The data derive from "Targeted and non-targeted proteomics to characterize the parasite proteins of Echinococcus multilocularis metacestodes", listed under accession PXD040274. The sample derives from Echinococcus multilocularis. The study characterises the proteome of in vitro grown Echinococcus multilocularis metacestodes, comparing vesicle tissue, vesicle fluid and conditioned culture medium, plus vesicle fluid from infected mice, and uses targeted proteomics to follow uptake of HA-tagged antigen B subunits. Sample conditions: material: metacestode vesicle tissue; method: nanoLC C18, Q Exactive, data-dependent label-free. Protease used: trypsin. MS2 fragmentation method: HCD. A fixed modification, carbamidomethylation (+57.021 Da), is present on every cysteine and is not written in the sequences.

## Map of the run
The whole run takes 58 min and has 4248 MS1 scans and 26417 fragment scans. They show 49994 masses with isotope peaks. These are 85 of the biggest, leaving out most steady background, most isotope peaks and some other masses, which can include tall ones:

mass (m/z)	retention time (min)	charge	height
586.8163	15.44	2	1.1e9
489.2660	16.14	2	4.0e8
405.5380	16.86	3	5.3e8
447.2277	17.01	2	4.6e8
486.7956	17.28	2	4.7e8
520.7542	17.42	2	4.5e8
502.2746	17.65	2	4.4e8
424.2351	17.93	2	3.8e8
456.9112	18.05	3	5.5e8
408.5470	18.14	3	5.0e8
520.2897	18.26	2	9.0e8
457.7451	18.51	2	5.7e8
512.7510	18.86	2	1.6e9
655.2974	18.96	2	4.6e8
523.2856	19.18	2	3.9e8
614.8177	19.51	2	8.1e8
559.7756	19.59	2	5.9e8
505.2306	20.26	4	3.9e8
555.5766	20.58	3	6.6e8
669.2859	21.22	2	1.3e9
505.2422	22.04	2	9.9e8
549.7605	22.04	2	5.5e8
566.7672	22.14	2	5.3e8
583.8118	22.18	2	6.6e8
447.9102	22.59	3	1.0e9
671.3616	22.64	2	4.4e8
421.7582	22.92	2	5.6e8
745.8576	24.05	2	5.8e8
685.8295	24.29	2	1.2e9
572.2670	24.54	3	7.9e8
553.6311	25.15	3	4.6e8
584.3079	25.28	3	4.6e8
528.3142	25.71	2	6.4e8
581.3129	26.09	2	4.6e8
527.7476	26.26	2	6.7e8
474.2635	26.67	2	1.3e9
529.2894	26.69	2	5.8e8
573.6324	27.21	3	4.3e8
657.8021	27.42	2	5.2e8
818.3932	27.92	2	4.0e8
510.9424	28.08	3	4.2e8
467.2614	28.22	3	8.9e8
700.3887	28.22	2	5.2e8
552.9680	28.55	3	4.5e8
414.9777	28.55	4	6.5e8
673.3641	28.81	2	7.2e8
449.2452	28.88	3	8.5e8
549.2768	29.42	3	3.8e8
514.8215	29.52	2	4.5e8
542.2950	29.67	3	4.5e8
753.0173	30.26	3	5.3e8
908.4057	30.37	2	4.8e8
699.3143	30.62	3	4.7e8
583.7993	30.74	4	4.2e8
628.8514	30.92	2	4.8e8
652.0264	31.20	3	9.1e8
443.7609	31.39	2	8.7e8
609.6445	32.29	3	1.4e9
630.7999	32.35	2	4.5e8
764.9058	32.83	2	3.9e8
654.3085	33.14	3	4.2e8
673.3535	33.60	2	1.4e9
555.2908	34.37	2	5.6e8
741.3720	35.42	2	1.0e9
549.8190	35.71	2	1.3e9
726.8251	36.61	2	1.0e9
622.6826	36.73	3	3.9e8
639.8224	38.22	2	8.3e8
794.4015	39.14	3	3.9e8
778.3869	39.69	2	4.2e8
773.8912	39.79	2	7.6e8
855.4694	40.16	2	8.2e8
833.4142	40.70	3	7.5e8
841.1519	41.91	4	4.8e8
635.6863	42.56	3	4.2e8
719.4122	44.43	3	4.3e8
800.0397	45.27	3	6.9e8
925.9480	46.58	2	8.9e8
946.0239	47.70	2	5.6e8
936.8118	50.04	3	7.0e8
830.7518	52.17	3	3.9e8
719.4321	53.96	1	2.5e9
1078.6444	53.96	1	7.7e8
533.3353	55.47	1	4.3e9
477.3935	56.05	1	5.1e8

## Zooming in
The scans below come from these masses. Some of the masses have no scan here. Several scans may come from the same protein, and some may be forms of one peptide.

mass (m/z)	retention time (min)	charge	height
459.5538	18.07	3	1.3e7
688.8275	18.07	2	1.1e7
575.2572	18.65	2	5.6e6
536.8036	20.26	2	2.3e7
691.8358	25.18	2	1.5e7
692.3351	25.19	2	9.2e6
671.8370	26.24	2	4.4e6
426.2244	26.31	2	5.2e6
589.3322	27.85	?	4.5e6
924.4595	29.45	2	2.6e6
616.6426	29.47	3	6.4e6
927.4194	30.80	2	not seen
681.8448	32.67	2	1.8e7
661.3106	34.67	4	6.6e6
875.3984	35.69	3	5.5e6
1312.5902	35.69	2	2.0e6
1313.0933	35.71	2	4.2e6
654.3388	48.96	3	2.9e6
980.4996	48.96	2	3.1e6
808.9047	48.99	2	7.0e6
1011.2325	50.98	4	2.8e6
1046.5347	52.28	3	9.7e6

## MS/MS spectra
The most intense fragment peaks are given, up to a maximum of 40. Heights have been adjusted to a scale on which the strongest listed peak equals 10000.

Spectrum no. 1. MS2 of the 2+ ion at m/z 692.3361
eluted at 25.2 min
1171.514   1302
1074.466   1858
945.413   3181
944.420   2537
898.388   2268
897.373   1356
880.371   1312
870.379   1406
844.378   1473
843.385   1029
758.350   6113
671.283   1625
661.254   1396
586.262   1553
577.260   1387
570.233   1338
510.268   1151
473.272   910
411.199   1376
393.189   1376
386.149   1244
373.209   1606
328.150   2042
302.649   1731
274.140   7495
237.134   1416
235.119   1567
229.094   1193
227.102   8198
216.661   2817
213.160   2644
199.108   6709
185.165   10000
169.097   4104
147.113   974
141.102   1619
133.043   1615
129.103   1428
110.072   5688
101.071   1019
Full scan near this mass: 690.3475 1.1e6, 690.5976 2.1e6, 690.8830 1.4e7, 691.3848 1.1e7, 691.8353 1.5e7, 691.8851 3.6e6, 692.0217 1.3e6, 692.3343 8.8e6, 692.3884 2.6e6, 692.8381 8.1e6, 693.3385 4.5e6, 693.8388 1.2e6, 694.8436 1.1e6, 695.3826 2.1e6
First choice: VIPETSMDVHPAS picked at isotope +1 [fairly confident, 90%]
Source protein: Ubiquitin carboxyl-terminal hydrolase (A0A068Y7V6)
Fragment assignments: 110.072 immonium H; 185.165 a2; 213.160 b2; 274.140 y3; 328.150 int. PET; 393.189 y4-H2O; 411.199 y4; 510.268 y5; 661.254 int. PETSMD; 944.420 y9

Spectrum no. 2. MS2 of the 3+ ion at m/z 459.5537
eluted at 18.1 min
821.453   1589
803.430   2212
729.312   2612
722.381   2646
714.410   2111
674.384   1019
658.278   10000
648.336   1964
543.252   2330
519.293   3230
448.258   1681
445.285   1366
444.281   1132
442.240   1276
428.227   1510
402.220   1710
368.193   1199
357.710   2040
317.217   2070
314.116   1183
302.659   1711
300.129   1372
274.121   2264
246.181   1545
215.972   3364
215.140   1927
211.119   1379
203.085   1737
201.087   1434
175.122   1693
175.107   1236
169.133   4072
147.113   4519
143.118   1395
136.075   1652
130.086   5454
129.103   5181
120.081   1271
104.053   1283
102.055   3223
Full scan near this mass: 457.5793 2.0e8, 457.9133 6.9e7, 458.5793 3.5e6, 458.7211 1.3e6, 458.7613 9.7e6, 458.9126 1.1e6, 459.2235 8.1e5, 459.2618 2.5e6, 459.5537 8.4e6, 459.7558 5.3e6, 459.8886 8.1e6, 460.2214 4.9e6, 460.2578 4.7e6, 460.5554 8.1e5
First choice: ARAEDDAEAMAVK [confident, 99%]
Source protein: Ubiquitin carboxyl-terminal hydrolase (A0A068Y7V6)
Fragment assignments: 102.055 immonium E; 104.053 immonium M; 129.103 y1-H2O; 130.086 y1-NH3; 147.113 y1; 201.087 int. AE; 203.085 int. AM; 211.119 b2-NH3; 246.181 y2; 274.121 int. AMA; 317.217 y3; 428.227 b4; 448.258 y4; 519.293 y5; 543.252 b5; 648.336 y6; 658.278 b6; 729.312 b7

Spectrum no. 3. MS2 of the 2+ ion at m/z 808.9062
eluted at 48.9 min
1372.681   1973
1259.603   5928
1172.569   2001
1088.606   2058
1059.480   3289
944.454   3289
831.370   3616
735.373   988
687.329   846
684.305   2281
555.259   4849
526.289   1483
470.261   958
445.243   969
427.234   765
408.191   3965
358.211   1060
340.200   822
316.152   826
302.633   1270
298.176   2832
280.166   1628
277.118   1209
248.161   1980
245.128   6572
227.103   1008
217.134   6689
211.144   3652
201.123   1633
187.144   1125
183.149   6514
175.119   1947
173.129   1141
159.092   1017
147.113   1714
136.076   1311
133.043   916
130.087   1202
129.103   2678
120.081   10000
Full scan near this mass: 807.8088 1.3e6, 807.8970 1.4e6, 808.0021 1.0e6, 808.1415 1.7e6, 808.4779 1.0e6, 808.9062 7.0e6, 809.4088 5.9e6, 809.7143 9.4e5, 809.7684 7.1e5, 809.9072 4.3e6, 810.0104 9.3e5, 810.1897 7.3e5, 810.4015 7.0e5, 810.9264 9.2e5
First choice: FPLSLDLFEFCTK [confident, 99%]
Source protein: Ubiquitin carboxyl-terminal hydrolase (A0A068Y7V6)
Fragment assignments: 120.081 immonium F; 129.103 y1-H2O; 130.087 y1-NH3; 133.043 immonium C(cam); 147.113 y1; 173.129 int. LS-CO; 183.149 int. PL-CO; 201.123 int. LS; 211.144 int. PL; 217.134 a2; 245.128 b2; 248.161 y2; 277.118 int. FE; 280.166 int. PLS-H2O; 298.176 int. PLS; 316.152 int. SLD; 340.200 b3-H2O; 358.211 b3; 408.191 y3; 427.234 b4-H2O; 445.243 b4; 526.289 int. PLSLD; 555.259 y4; 684.305 y5; 735.373 y12 2+; 831.370 y6; 944.454 y7; 1059.480 y8; 1172.569 y9; 1259.603 y10; 1372.681 y11

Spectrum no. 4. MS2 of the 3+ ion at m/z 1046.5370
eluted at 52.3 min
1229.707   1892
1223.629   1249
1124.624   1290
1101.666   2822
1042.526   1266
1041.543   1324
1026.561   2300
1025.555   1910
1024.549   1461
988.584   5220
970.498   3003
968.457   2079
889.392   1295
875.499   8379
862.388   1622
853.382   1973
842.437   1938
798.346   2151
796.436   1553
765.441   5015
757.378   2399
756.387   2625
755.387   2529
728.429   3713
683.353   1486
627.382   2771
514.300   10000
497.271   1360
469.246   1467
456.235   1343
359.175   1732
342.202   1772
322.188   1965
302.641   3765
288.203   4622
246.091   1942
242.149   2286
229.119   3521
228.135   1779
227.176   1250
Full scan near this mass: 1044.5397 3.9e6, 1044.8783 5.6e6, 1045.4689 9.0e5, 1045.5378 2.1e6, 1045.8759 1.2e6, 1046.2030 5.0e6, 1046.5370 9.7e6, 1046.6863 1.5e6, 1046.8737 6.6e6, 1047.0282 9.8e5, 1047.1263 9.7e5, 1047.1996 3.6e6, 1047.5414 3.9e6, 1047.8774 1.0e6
First choice: LPVGMANLGNTCYMNSALQLLFTIPEIR picked at isotope +1 [fairly confident, 85%]
Source protein: Ubiquitin carboxyl-terminal hydrolase (A0A068Y7V6)
Fragment assignments: 227.176 int. LL; 228.135 int. NL; 242.149 int. LQ; 246.091 int. MN; 288.203 y2; 359.175 int. VGMA; 497.271 y4-NH3; 514.300 y4; 627.382 y5; 683.353 b7; 728.429 y6; 796.436 b8; 875.499 y7; 988.584 y8; 1101.666 y9

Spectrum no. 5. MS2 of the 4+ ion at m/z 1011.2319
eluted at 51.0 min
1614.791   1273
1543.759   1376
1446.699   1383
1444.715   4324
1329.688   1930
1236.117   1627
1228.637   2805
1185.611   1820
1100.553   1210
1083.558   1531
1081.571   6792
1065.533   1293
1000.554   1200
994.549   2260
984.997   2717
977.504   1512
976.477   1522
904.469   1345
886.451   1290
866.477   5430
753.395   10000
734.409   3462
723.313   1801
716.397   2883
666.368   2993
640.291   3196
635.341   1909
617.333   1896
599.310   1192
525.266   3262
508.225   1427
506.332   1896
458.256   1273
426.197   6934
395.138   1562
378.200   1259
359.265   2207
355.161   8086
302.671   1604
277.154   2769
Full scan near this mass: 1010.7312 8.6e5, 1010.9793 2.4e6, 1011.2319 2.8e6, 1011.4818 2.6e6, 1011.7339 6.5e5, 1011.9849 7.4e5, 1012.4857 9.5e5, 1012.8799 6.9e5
First choice: YLTGSLVSTLTCTESEEEAPQEAVDTFSQLSCFIVK picked at isotope +2 [fairly confident, 90%]
Source protein: Ubiquitin carboxyl-terminal hydrolase (A0A068Y7V6)
Fragment assignments: 277.154 b2; 355.161 int. PQE; 359.265 y3; 378.200 b3; 395.138 int. SCF; 426.197 int. EAPQ; 506.332 y4; 508.225 int. LSCF; 525.266 int. PQEAV; 617.333 b6-H2O; 635.341 b6; 640.291 int. PQEAVD; 666.368 y5; 716.397 b7-H2O; 734.409 b7; 753.395 y6; 866.477 y7; 904.469 b9-H2O; 976.477 y17-NH3 2+; 977.504 y8-NH3; 984.997 y17 2+; 994.549 y8; 1081.571 y9; 1228.637 y10; 1329.688 y11; 1444.715 y12

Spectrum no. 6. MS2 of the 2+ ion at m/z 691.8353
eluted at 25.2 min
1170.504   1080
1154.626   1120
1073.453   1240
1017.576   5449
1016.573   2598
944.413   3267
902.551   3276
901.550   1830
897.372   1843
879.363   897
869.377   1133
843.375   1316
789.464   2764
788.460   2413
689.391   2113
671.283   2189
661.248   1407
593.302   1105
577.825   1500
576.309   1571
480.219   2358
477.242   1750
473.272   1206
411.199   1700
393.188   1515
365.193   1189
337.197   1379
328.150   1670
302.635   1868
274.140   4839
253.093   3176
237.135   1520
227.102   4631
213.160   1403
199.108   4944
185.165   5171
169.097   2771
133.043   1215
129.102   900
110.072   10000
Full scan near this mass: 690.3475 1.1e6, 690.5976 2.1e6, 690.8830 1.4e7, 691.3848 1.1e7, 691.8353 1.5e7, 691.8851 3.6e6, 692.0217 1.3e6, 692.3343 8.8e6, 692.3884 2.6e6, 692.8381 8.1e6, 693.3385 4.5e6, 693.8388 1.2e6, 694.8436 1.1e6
First choice: VIPETSMDVHPAS [confident, 99%]
Source protein: Ubiquitin carboxyl-terminal hydrolase (A0A068Y7V6)
Fragment assignments: 110.072 immonium H; 185.165 a2; 213.160 b2; 274.140 y3; 328.150 int. PET; 393.188 y4-H2O; 411.199 y4; 661.248 int. PETSMD; 843.375 y8; 944.413 y9; 1073.453 y10; 1170.504 y11
Looks chimeric with: GAVHDIVLVGGSTR, charge 2, m/z 690.88; its peaks: 365.193 b4; 477.242 y5; 480.219 b5; 576.309 y6; 593.302 b6; 689.391 y7; 788.460 y8; 901.550 y9; 1016.573 y10

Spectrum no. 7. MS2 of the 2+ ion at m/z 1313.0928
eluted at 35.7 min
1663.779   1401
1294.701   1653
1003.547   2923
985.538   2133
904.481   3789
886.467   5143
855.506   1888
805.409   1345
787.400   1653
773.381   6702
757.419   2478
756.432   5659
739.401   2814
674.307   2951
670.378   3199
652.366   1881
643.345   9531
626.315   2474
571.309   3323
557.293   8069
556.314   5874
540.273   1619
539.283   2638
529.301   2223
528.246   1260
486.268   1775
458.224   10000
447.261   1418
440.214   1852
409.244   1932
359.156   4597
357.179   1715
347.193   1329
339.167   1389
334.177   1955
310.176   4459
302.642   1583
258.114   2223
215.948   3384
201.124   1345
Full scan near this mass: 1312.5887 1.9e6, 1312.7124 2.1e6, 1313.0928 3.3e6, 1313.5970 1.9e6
First choice: VMTSSPTPCPESFGTTTGWNPVDR picked at isotope +1 [tentative, 55%]
Source protein: Ubiquitin carboxyl-terminal hydrolase (A0A068Y7V6), if the peptide is right
Fragment assignments: 486.268 y4; 1663.779 y15

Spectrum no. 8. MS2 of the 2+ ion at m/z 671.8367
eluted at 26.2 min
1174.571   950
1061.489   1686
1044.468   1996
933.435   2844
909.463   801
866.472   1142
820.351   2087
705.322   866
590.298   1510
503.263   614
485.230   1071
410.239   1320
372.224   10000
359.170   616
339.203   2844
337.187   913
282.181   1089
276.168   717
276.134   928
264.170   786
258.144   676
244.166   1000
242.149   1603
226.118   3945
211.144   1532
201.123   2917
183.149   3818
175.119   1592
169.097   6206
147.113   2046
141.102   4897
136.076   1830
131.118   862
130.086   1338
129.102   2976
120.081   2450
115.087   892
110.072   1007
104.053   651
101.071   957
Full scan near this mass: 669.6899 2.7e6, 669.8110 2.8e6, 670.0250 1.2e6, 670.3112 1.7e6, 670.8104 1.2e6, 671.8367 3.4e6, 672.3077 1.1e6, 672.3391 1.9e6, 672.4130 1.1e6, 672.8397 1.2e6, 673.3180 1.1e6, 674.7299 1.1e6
First choice: APIQLDDSMPQK [confident, 99%]
Source protein: Ubiquitin carboxyl-terminal hydrolase (A0A068Y7V6)
Fragment assignments: 101.071 immonium Q; 104.053 immonium M; 129.102 y1-H2O; 130.086 y1-NH3; 141.102 a2; 147.113 y1; 169.097 b2; 183.149 int. PI-CO; 211.144 int. PI; 226.118 int. PQ; 242.149 int. IQ; 258.144 y2-NH3; 264.170 b3-H2O; 282.181 b3; 339.203 int. PIQ; 372.224 y3; 410.239 b4; 503.263 y4; 590.298 y5; 705.322 y6; 820.351 y7; 933.435 y8; 1044.468 y9-NH3; 1061.489 y9; 1174.571 y10

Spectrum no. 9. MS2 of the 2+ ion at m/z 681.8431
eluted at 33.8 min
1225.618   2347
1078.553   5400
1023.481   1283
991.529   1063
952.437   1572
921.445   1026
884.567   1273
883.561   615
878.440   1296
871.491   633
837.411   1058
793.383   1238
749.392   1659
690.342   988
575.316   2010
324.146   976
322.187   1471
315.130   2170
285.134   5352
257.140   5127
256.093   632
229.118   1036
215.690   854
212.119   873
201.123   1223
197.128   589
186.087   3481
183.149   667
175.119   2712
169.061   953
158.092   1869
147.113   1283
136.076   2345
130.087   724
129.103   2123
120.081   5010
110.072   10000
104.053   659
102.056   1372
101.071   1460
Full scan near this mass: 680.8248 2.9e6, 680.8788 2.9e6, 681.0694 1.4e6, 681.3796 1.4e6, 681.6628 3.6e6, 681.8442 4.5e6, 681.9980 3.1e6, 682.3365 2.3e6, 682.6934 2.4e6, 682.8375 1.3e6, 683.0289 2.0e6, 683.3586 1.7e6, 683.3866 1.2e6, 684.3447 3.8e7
First choice: LNQEQLDMLMK [tentative, 50%]
Source protein: Actin-related protein 2/3 complex subunit 5 (EmuJ_000533700, A0A068Y6X1), if the peptide is right
Fragment assignments: 101.071 immonium Q; 102.056 immonium E; 104.053 immonium M; 129.103 y1-H2O; 130.087 y1-NH3; 147.113 y1; 878.440 y7

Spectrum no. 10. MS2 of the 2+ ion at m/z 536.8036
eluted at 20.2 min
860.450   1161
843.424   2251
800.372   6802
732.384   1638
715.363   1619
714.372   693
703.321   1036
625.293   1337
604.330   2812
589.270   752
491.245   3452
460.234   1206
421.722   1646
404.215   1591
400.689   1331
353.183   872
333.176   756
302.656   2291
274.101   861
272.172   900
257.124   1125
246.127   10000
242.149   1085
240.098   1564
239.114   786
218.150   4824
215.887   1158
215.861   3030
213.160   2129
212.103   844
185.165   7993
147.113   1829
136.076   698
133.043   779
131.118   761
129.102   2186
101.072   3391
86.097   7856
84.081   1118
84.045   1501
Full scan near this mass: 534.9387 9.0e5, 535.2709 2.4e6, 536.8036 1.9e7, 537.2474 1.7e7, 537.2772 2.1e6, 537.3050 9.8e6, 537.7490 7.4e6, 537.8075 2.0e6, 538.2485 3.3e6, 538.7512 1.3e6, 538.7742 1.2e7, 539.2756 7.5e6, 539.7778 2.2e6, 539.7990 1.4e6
First choice: VLQQLSADAK [confident, 99%]
Source protein: Ubiquitin carboxyl-terminal hydrolase (A0A068Y7V6)
Fragment assignments: 84.045 immonium Q-NH3; 84.081 immonium K-NH3; 86.097 immonium L/I; 101.072 immonium Q; 129.102 y1-H2O; 147.113 y1; 185.165 a2; 213.160 b2; 218.150 y2; 242.149 int. LQ; 246.127 y5 2+; 257.124 int. QQ; 274.101 int. SAD; 333.176 y3; 404.215 y4; 421.722 y8-H2O 2+; 491.245 y5; 604.330 y6; 714.372 y7-H2O; 715.363 y7-NH3; 732.384 y7; 843.424 y8-NH3; 860.450 y8

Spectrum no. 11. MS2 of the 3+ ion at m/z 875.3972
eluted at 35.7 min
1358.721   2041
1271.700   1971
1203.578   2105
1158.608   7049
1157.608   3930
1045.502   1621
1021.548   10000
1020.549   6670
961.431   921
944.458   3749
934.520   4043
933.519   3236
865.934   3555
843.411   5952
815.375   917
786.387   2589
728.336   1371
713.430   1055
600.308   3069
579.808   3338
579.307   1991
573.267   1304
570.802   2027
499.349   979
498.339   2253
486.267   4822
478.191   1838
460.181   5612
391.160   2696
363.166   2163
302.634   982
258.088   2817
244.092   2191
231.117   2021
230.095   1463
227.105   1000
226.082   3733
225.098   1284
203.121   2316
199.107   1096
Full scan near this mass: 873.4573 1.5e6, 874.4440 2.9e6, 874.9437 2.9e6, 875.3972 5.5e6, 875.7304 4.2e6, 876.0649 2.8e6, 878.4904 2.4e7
First choice: VMTSSPTPCPESFGTTTGWNPVDR [fairly confident, 90%]
Source protein: Ubiquitin carboxyl-terminal hydrolase (A0A068Y7V6)
Fragment assignments: 203.121 a2; 231.117 b2; 486.267 y4; 600.308 y5; 786.387 y6; 843.411 y7; 944.458 y8; 1045.502 y9; 1203.578 y11

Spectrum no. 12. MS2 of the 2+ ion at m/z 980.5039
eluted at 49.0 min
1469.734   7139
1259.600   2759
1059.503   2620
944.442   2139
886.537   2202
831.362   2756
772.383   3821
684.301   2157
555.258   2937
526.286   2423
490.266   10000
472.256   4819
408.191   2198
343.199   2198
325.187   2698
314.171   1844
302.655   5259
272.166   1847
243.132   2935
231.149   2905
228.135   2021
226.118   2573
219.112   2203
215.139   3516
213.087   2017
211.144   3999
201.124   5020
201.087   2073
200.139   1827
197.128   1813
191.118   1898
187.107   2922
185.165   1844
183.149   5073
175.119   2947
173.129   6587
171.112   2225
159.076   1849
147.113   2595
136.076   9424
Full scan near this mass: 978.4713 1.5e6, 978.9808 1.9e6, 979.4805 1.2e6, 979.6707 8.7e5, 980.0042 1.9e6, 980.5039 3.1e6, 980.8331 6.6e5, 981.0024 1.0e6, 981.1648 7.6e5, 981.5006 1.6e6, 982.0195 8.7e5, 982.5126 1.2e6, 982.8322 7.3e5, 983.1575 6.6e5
First choice: DVKFPLSLDLFEFCTK picked at isotope +1 [confident, 99%]
Source protein: Ubiquitin carboxyl-terminal hydrolase (A0A068Y7V6)
Fragment assignments: 147.113 y1; 187.107 a2; 325.187 b3-H2O; 343.199 b3; 408.191 y3; 472.256 b4-H2O; 490.266 b4; 526.286 int. PLSLD; 555.258 y4; 684.301 y5; 831.362 y6; 944.442 y7; 1259.600 y10; 1469.734 y12

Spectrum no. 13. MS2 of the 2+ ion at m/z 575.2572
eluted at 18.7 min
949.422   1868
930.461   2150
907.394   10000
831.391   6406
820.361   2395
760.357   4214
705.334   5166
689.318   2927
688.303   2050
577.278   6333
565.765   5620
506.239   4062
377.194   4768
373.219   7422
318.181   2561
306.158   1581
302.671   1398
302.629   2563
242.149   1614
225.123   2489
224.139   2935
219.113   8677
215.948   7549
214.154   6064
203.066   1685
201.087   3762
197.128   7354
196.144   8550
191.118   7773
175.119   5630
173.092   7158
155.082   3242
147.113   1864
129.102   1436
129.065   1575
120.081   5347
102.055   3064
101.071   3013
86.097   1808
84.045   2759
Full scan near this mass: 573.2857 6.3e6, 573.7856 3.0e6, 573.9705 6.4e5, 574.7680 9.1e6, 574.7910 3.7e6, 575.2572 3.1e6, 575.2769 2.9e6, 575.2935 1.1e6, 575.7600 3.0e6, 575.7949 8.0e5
First choice: AEDDAEAMAVK [tentative, 60%]
Source protein: Ubiquitin carboxyl-terminal hydrolase (A0A068Y7V6), if the peptide is right
Fragment assignments: 84.045 immonium E-H2O; 102.055 immonium E; 129.102 y1-H2O; 147.113 y1; 173.092 a2; 201.087 b2; 949.422 y9
Looks chimeric with: AFVAASNDPTR, charge 2, m/z 574.79; its peaks: 175.119 y1; 219.113 b2; 318.181 b3; 373.219 y3; 689.318 y6; 760.357 y7; 831.391 y8; 930.461 y9

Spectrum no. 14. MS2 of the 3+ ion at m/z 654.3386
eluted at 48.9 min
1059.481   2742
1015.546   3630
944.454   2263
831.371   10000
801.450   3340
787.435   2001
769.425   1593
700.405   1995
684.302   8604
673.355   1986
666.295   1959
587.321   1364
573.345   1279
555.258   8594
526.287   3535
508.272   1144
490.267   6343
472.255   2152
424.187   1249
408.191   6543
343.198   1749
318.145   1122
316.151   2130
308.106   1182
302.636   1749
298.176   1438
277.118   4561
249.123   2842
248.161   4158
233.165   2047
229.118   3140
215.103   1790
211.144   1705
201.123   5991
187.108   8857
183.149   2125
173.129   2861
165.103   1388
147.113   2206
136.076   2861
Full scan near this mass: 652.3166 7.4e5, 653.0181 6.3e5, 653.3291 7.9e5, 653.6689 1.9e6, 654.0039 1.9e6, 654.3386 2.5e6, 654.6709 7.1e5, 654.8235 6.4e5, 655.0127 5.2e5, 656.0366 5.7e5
First choice: DVKFPLSLDLFEFCTK picked at isotope +2 [confident, 99%]
Source protein: Ubiquitin carboxyl-terminal hydrolase (A0A068Y7V6)
Fragment assignments: 147.113 y1; 173.129 int. LS-CO; 183.149 int. PL-CO; 187.108 a2; 201.123 int. LS; 211.144 int. PL; 215.103 b2; 229.118 int. LD; 248.161 y2; 249.123 int. FE-CO; 277.118 int. FE; 298.176 int. PLS; 308.106 int. FC; 316.151 int. SLD; 343.198 b3; 408.191 y3; 424.187 int. FEF; 472.255 b4-H2O; 490.267 b4; 508.272 b9 2+; 526.287 int. PLSLD; 555.258 y4; 587.321 b5; 666.295 y5-H2O; 684.302 y5; 700.405 b6; 769.425 b7-H2O; 787.435 b7; 831.371 y6; 944.454 y7; 1015.546 b9; 1059.481 y8

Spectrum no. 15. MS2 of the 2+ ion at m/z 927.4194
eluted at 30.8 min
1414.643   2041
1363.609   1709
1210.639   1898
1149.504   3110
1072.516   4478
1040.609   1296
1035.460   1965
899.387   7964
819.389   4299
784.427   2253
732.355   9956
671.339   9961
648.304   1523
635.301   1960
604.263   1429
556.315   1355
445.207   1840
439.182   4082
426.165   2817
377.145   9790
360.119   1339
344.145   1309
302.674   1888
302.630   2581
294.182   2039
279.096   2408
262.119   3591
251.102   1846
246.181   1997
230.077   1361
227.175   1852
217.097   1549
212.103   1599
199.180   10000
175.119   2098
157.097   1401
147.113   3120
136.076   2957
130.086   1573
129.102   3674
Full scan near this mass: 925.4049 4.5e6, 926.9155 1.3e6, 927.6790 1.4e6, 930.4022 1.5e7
First choice: FNDIDVNTDSPPEDFK picked at isotope +1 [confident, 99%]
Source protein: Ubiquitin carboxyl-terminal hydrolase (A0A068Y7V6)
Fragment assignments: 129.102 y1-H2O; 130.086 y1-NH3; 147.113 y1; 262.119 b2; 294.182 y2; 344.145 int. DID; 360.119 b3-NH3; 377.145 b3; 439.182 int. PPED; 635.301 y5; 732.355 y6; 819.389 y7; 1035.460 y9; 1149.504 y10; 1363.609 y12

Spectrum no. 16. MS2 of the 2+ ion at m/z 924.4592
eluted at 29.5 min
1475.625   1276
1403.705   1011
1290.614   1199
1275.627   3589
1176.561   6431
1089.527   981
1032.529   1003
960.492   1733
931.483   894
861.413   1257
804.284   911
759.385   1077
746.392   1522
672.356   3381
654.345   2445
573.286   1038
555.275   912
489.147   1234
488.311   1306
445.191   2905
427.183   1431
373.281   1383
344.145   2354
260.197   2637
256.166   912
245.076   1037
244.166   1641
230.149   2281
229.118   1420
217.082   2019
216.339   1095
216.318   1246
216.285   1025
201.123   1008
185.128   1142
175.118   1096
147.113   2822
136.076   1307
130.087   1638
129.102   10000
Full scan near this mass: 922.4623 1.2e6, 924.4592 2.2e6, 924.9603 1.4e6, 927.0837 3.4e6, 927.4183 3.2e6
First choice: LDDTKVSEVDEEDILK [confident, 99%]
Source protein: Ubiquitin carboxyl-terminal hydrolase (A0A068Y7V6)
Fragment assignments: 129.102 y1-H2O; 130.087 y1-NH3; 147.113 y1; 201.123 a2; 217.082 int. DT; 229.118 b2; 230.149 int. TK; 245.076 int. DE; 260.197 y2; 344.145 b3; 373.281 y3; 427.183 b4-H2O; 445.191 b4; 488.311 y4; 489.147 int. DEED; 555.275 b5-H2O; 573.286 b5; 654.345 b6-H2O; 672.356 b6; 746.392 y6; 759.385 b7; 861.413 y7; 960.492 y8; 1089.527 y9; 1176.561 y10; 1275.627 y11; 1403.705 y12; 1475.625 b13

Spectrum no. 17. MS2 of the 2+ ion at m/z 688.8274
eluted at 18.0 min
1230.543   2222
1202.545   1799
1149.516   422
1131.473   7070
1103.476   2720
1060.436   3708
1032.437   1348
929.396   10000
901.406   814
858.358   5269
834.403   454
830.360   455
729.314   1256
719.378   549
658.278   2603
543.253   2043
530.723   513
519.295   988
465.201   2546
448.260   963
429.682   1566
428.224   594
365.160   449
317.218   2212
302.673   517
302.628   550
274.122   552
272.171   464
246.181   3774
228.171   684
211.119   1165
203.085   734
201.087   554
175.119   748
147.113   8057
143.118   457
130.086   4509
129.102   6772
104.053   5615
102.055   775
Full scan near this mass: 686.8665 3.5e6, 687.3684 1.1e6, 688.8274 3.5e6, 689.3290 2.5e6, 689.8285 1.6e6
The same neutral mass as scan 2, at another charge and at about the same time. Recurring here: scan 2's b5, b6, b7, y1, y2, y3, y4 and y5.
First choice: ARAEDDAEAMAVK [confident, 99%]
Source protein: Ubiquitin carboxyl-terminal hydrolase (A0A068Y7V6)
Fragment assignments: 102.055 immonium E; 104.053 immonium M; 129.102 y1-H2O; 130.086 y1-NH3; 147.113 y1; 201.087 int. AE; 203.085 int. AM; 211.119 b2-NH3; 228.171 y2-H2O; 246.181 y2; 274.122 int. AMA; 317.218 y3; 365.160 b7 2+; 428.224 b4; 429.682 b8 2+; 448.260 y4; 465.201 b9 2+; 519.295 y5; 530.723 b10 2+; 543.253 b5; 658.278 b6; 719.378 y7; 729.314 b7; 830.360 a8; 834.403 y8; 858.358 b8; 901.406 a9; 929.396 b9; 1032.437 a10; 1060.436 b10; 1103.476 a11; 1131.473 b11; 1149.516 y11; 1202.545 a12; 1230.543 b12

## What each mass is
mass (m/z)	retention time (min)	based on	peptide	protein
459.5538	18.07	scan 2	ARAEDDAEAMAVK	Ubiquitin carboxyl-terminal hydrolase (A0A068Y7V6)
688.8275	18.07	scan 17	ARAEDDAEAMAVK	Ubiquitin carboxyl-terminal hydrolase (A0A068Y7V6)
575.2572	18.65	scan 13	AEDDAEAMAVK (uncertain)	Ubiquitin carboxyl-terminal hydrolase (A0A068Y7V6), if the peptide is right
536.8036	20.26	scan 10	VLQQLSADAK	Ubiquitin carboxyl-terminal hydrolase (A0A068Y7V6)
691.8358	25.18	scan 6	VIPETSMDVHPAS	Ubiquitin carboxyl-terminal hydrolase (A0A068Y7V6)
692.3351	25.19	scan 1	VIPETSMDVHPAS picked at isotope +1	Ubiquitin carboxyl-terminal hydrolase (A0A068Y7V6)
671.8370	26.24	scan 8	APIQLDDSMPQK	Ubiquitin carboxyl-terminal hydrolase (A0A068Y7V6)
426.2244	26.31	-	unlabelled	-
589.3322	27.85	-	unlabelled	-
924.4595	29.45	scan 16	LDDTKVSEVDEEDILK	Ubiquitin carboxyl-terminal hydrolase (A0A068Y7V6)
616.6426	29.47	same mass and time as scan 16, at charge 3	LDDTKVSEVDEEDILK	Ubiquitin carboxyl-terminal hydrolase (A0A068Y7V6)
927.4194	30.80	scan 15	FNDIDVNTDSPPEDFK picked at isotope +1	Ubiquitin carboxyl-terminal hydrolase (A0A068Y7V6)
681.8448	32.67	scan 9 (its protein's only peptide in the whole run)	LNQEQLDMLMK (uncertain)	Actin-related protein 2/3 complex subunit 5 (A0A068Y6X1), if the peptide is right (rests on one peptide)
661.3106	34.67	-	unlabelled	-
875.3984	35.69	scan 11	VMTSSPTPCPESFGTTTGWNPVDR	Ubiquitin carboxyl-terminal hydrolase (A0A068Y7V6)
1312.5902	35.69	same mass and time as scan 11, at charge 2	VMTSSPTPCPESFGTTTGWNPVDR	Ubiquitin carboxyl-terminal hydrolase (A0A068Y7V6)
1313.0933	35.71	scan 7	VMTSSPTPCPESFGTTTGWNPVDR picked at isotope +1 (uncertain)	Ubiquitin carboxyl-terminal hydrolase (A0A068Y7V6), if the peptide is right
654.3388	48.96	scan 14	DVKFPLSLDLFEFCTK picked at isotope +2	Ubiquitin carboxyl-terminal hydrolase (A0A068Y7V6)
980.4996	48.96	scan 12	DVKFPLSLDLFEFCTK picked at isotope +1	Ubiquitin carboxyl-terminal hydrolase (A0A068Y7V6)
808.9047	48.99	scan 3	FPLSLDLFEFCTK	Ubiquitin carboxyl-terminal hydrolase (A0A068Y7V6)
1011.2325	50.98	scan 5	YLTGSLVSTLTCTESEEEAPQEAVDTFSQLSCFIVK picked at isotope +2	Ubiquitin carboxyl-terminal hydrolase (A0A068Y7V6)
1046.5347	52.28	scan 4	LPVGMANLGNTCYMNSALQLLFTIPEIR picked at isotope +1	Ubiquitin carboxyl-terminal hydrolase (A0A068Y7V6)

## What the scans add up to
- Scans 1, 2, 3, 4, 5, 6, 8, 10, 11, 12, 14, 15, 16 and 17: 11 peptides of Ubiquitin carboxyl-terminal hydrolase (A0A068Y7V6). These scans cover residues 15-30, 108-135, 141-152, 224-293, 358-373, 386-398, 468-483 and 506-518 of its 518 residues. Scans 7 and 13 may belong here too.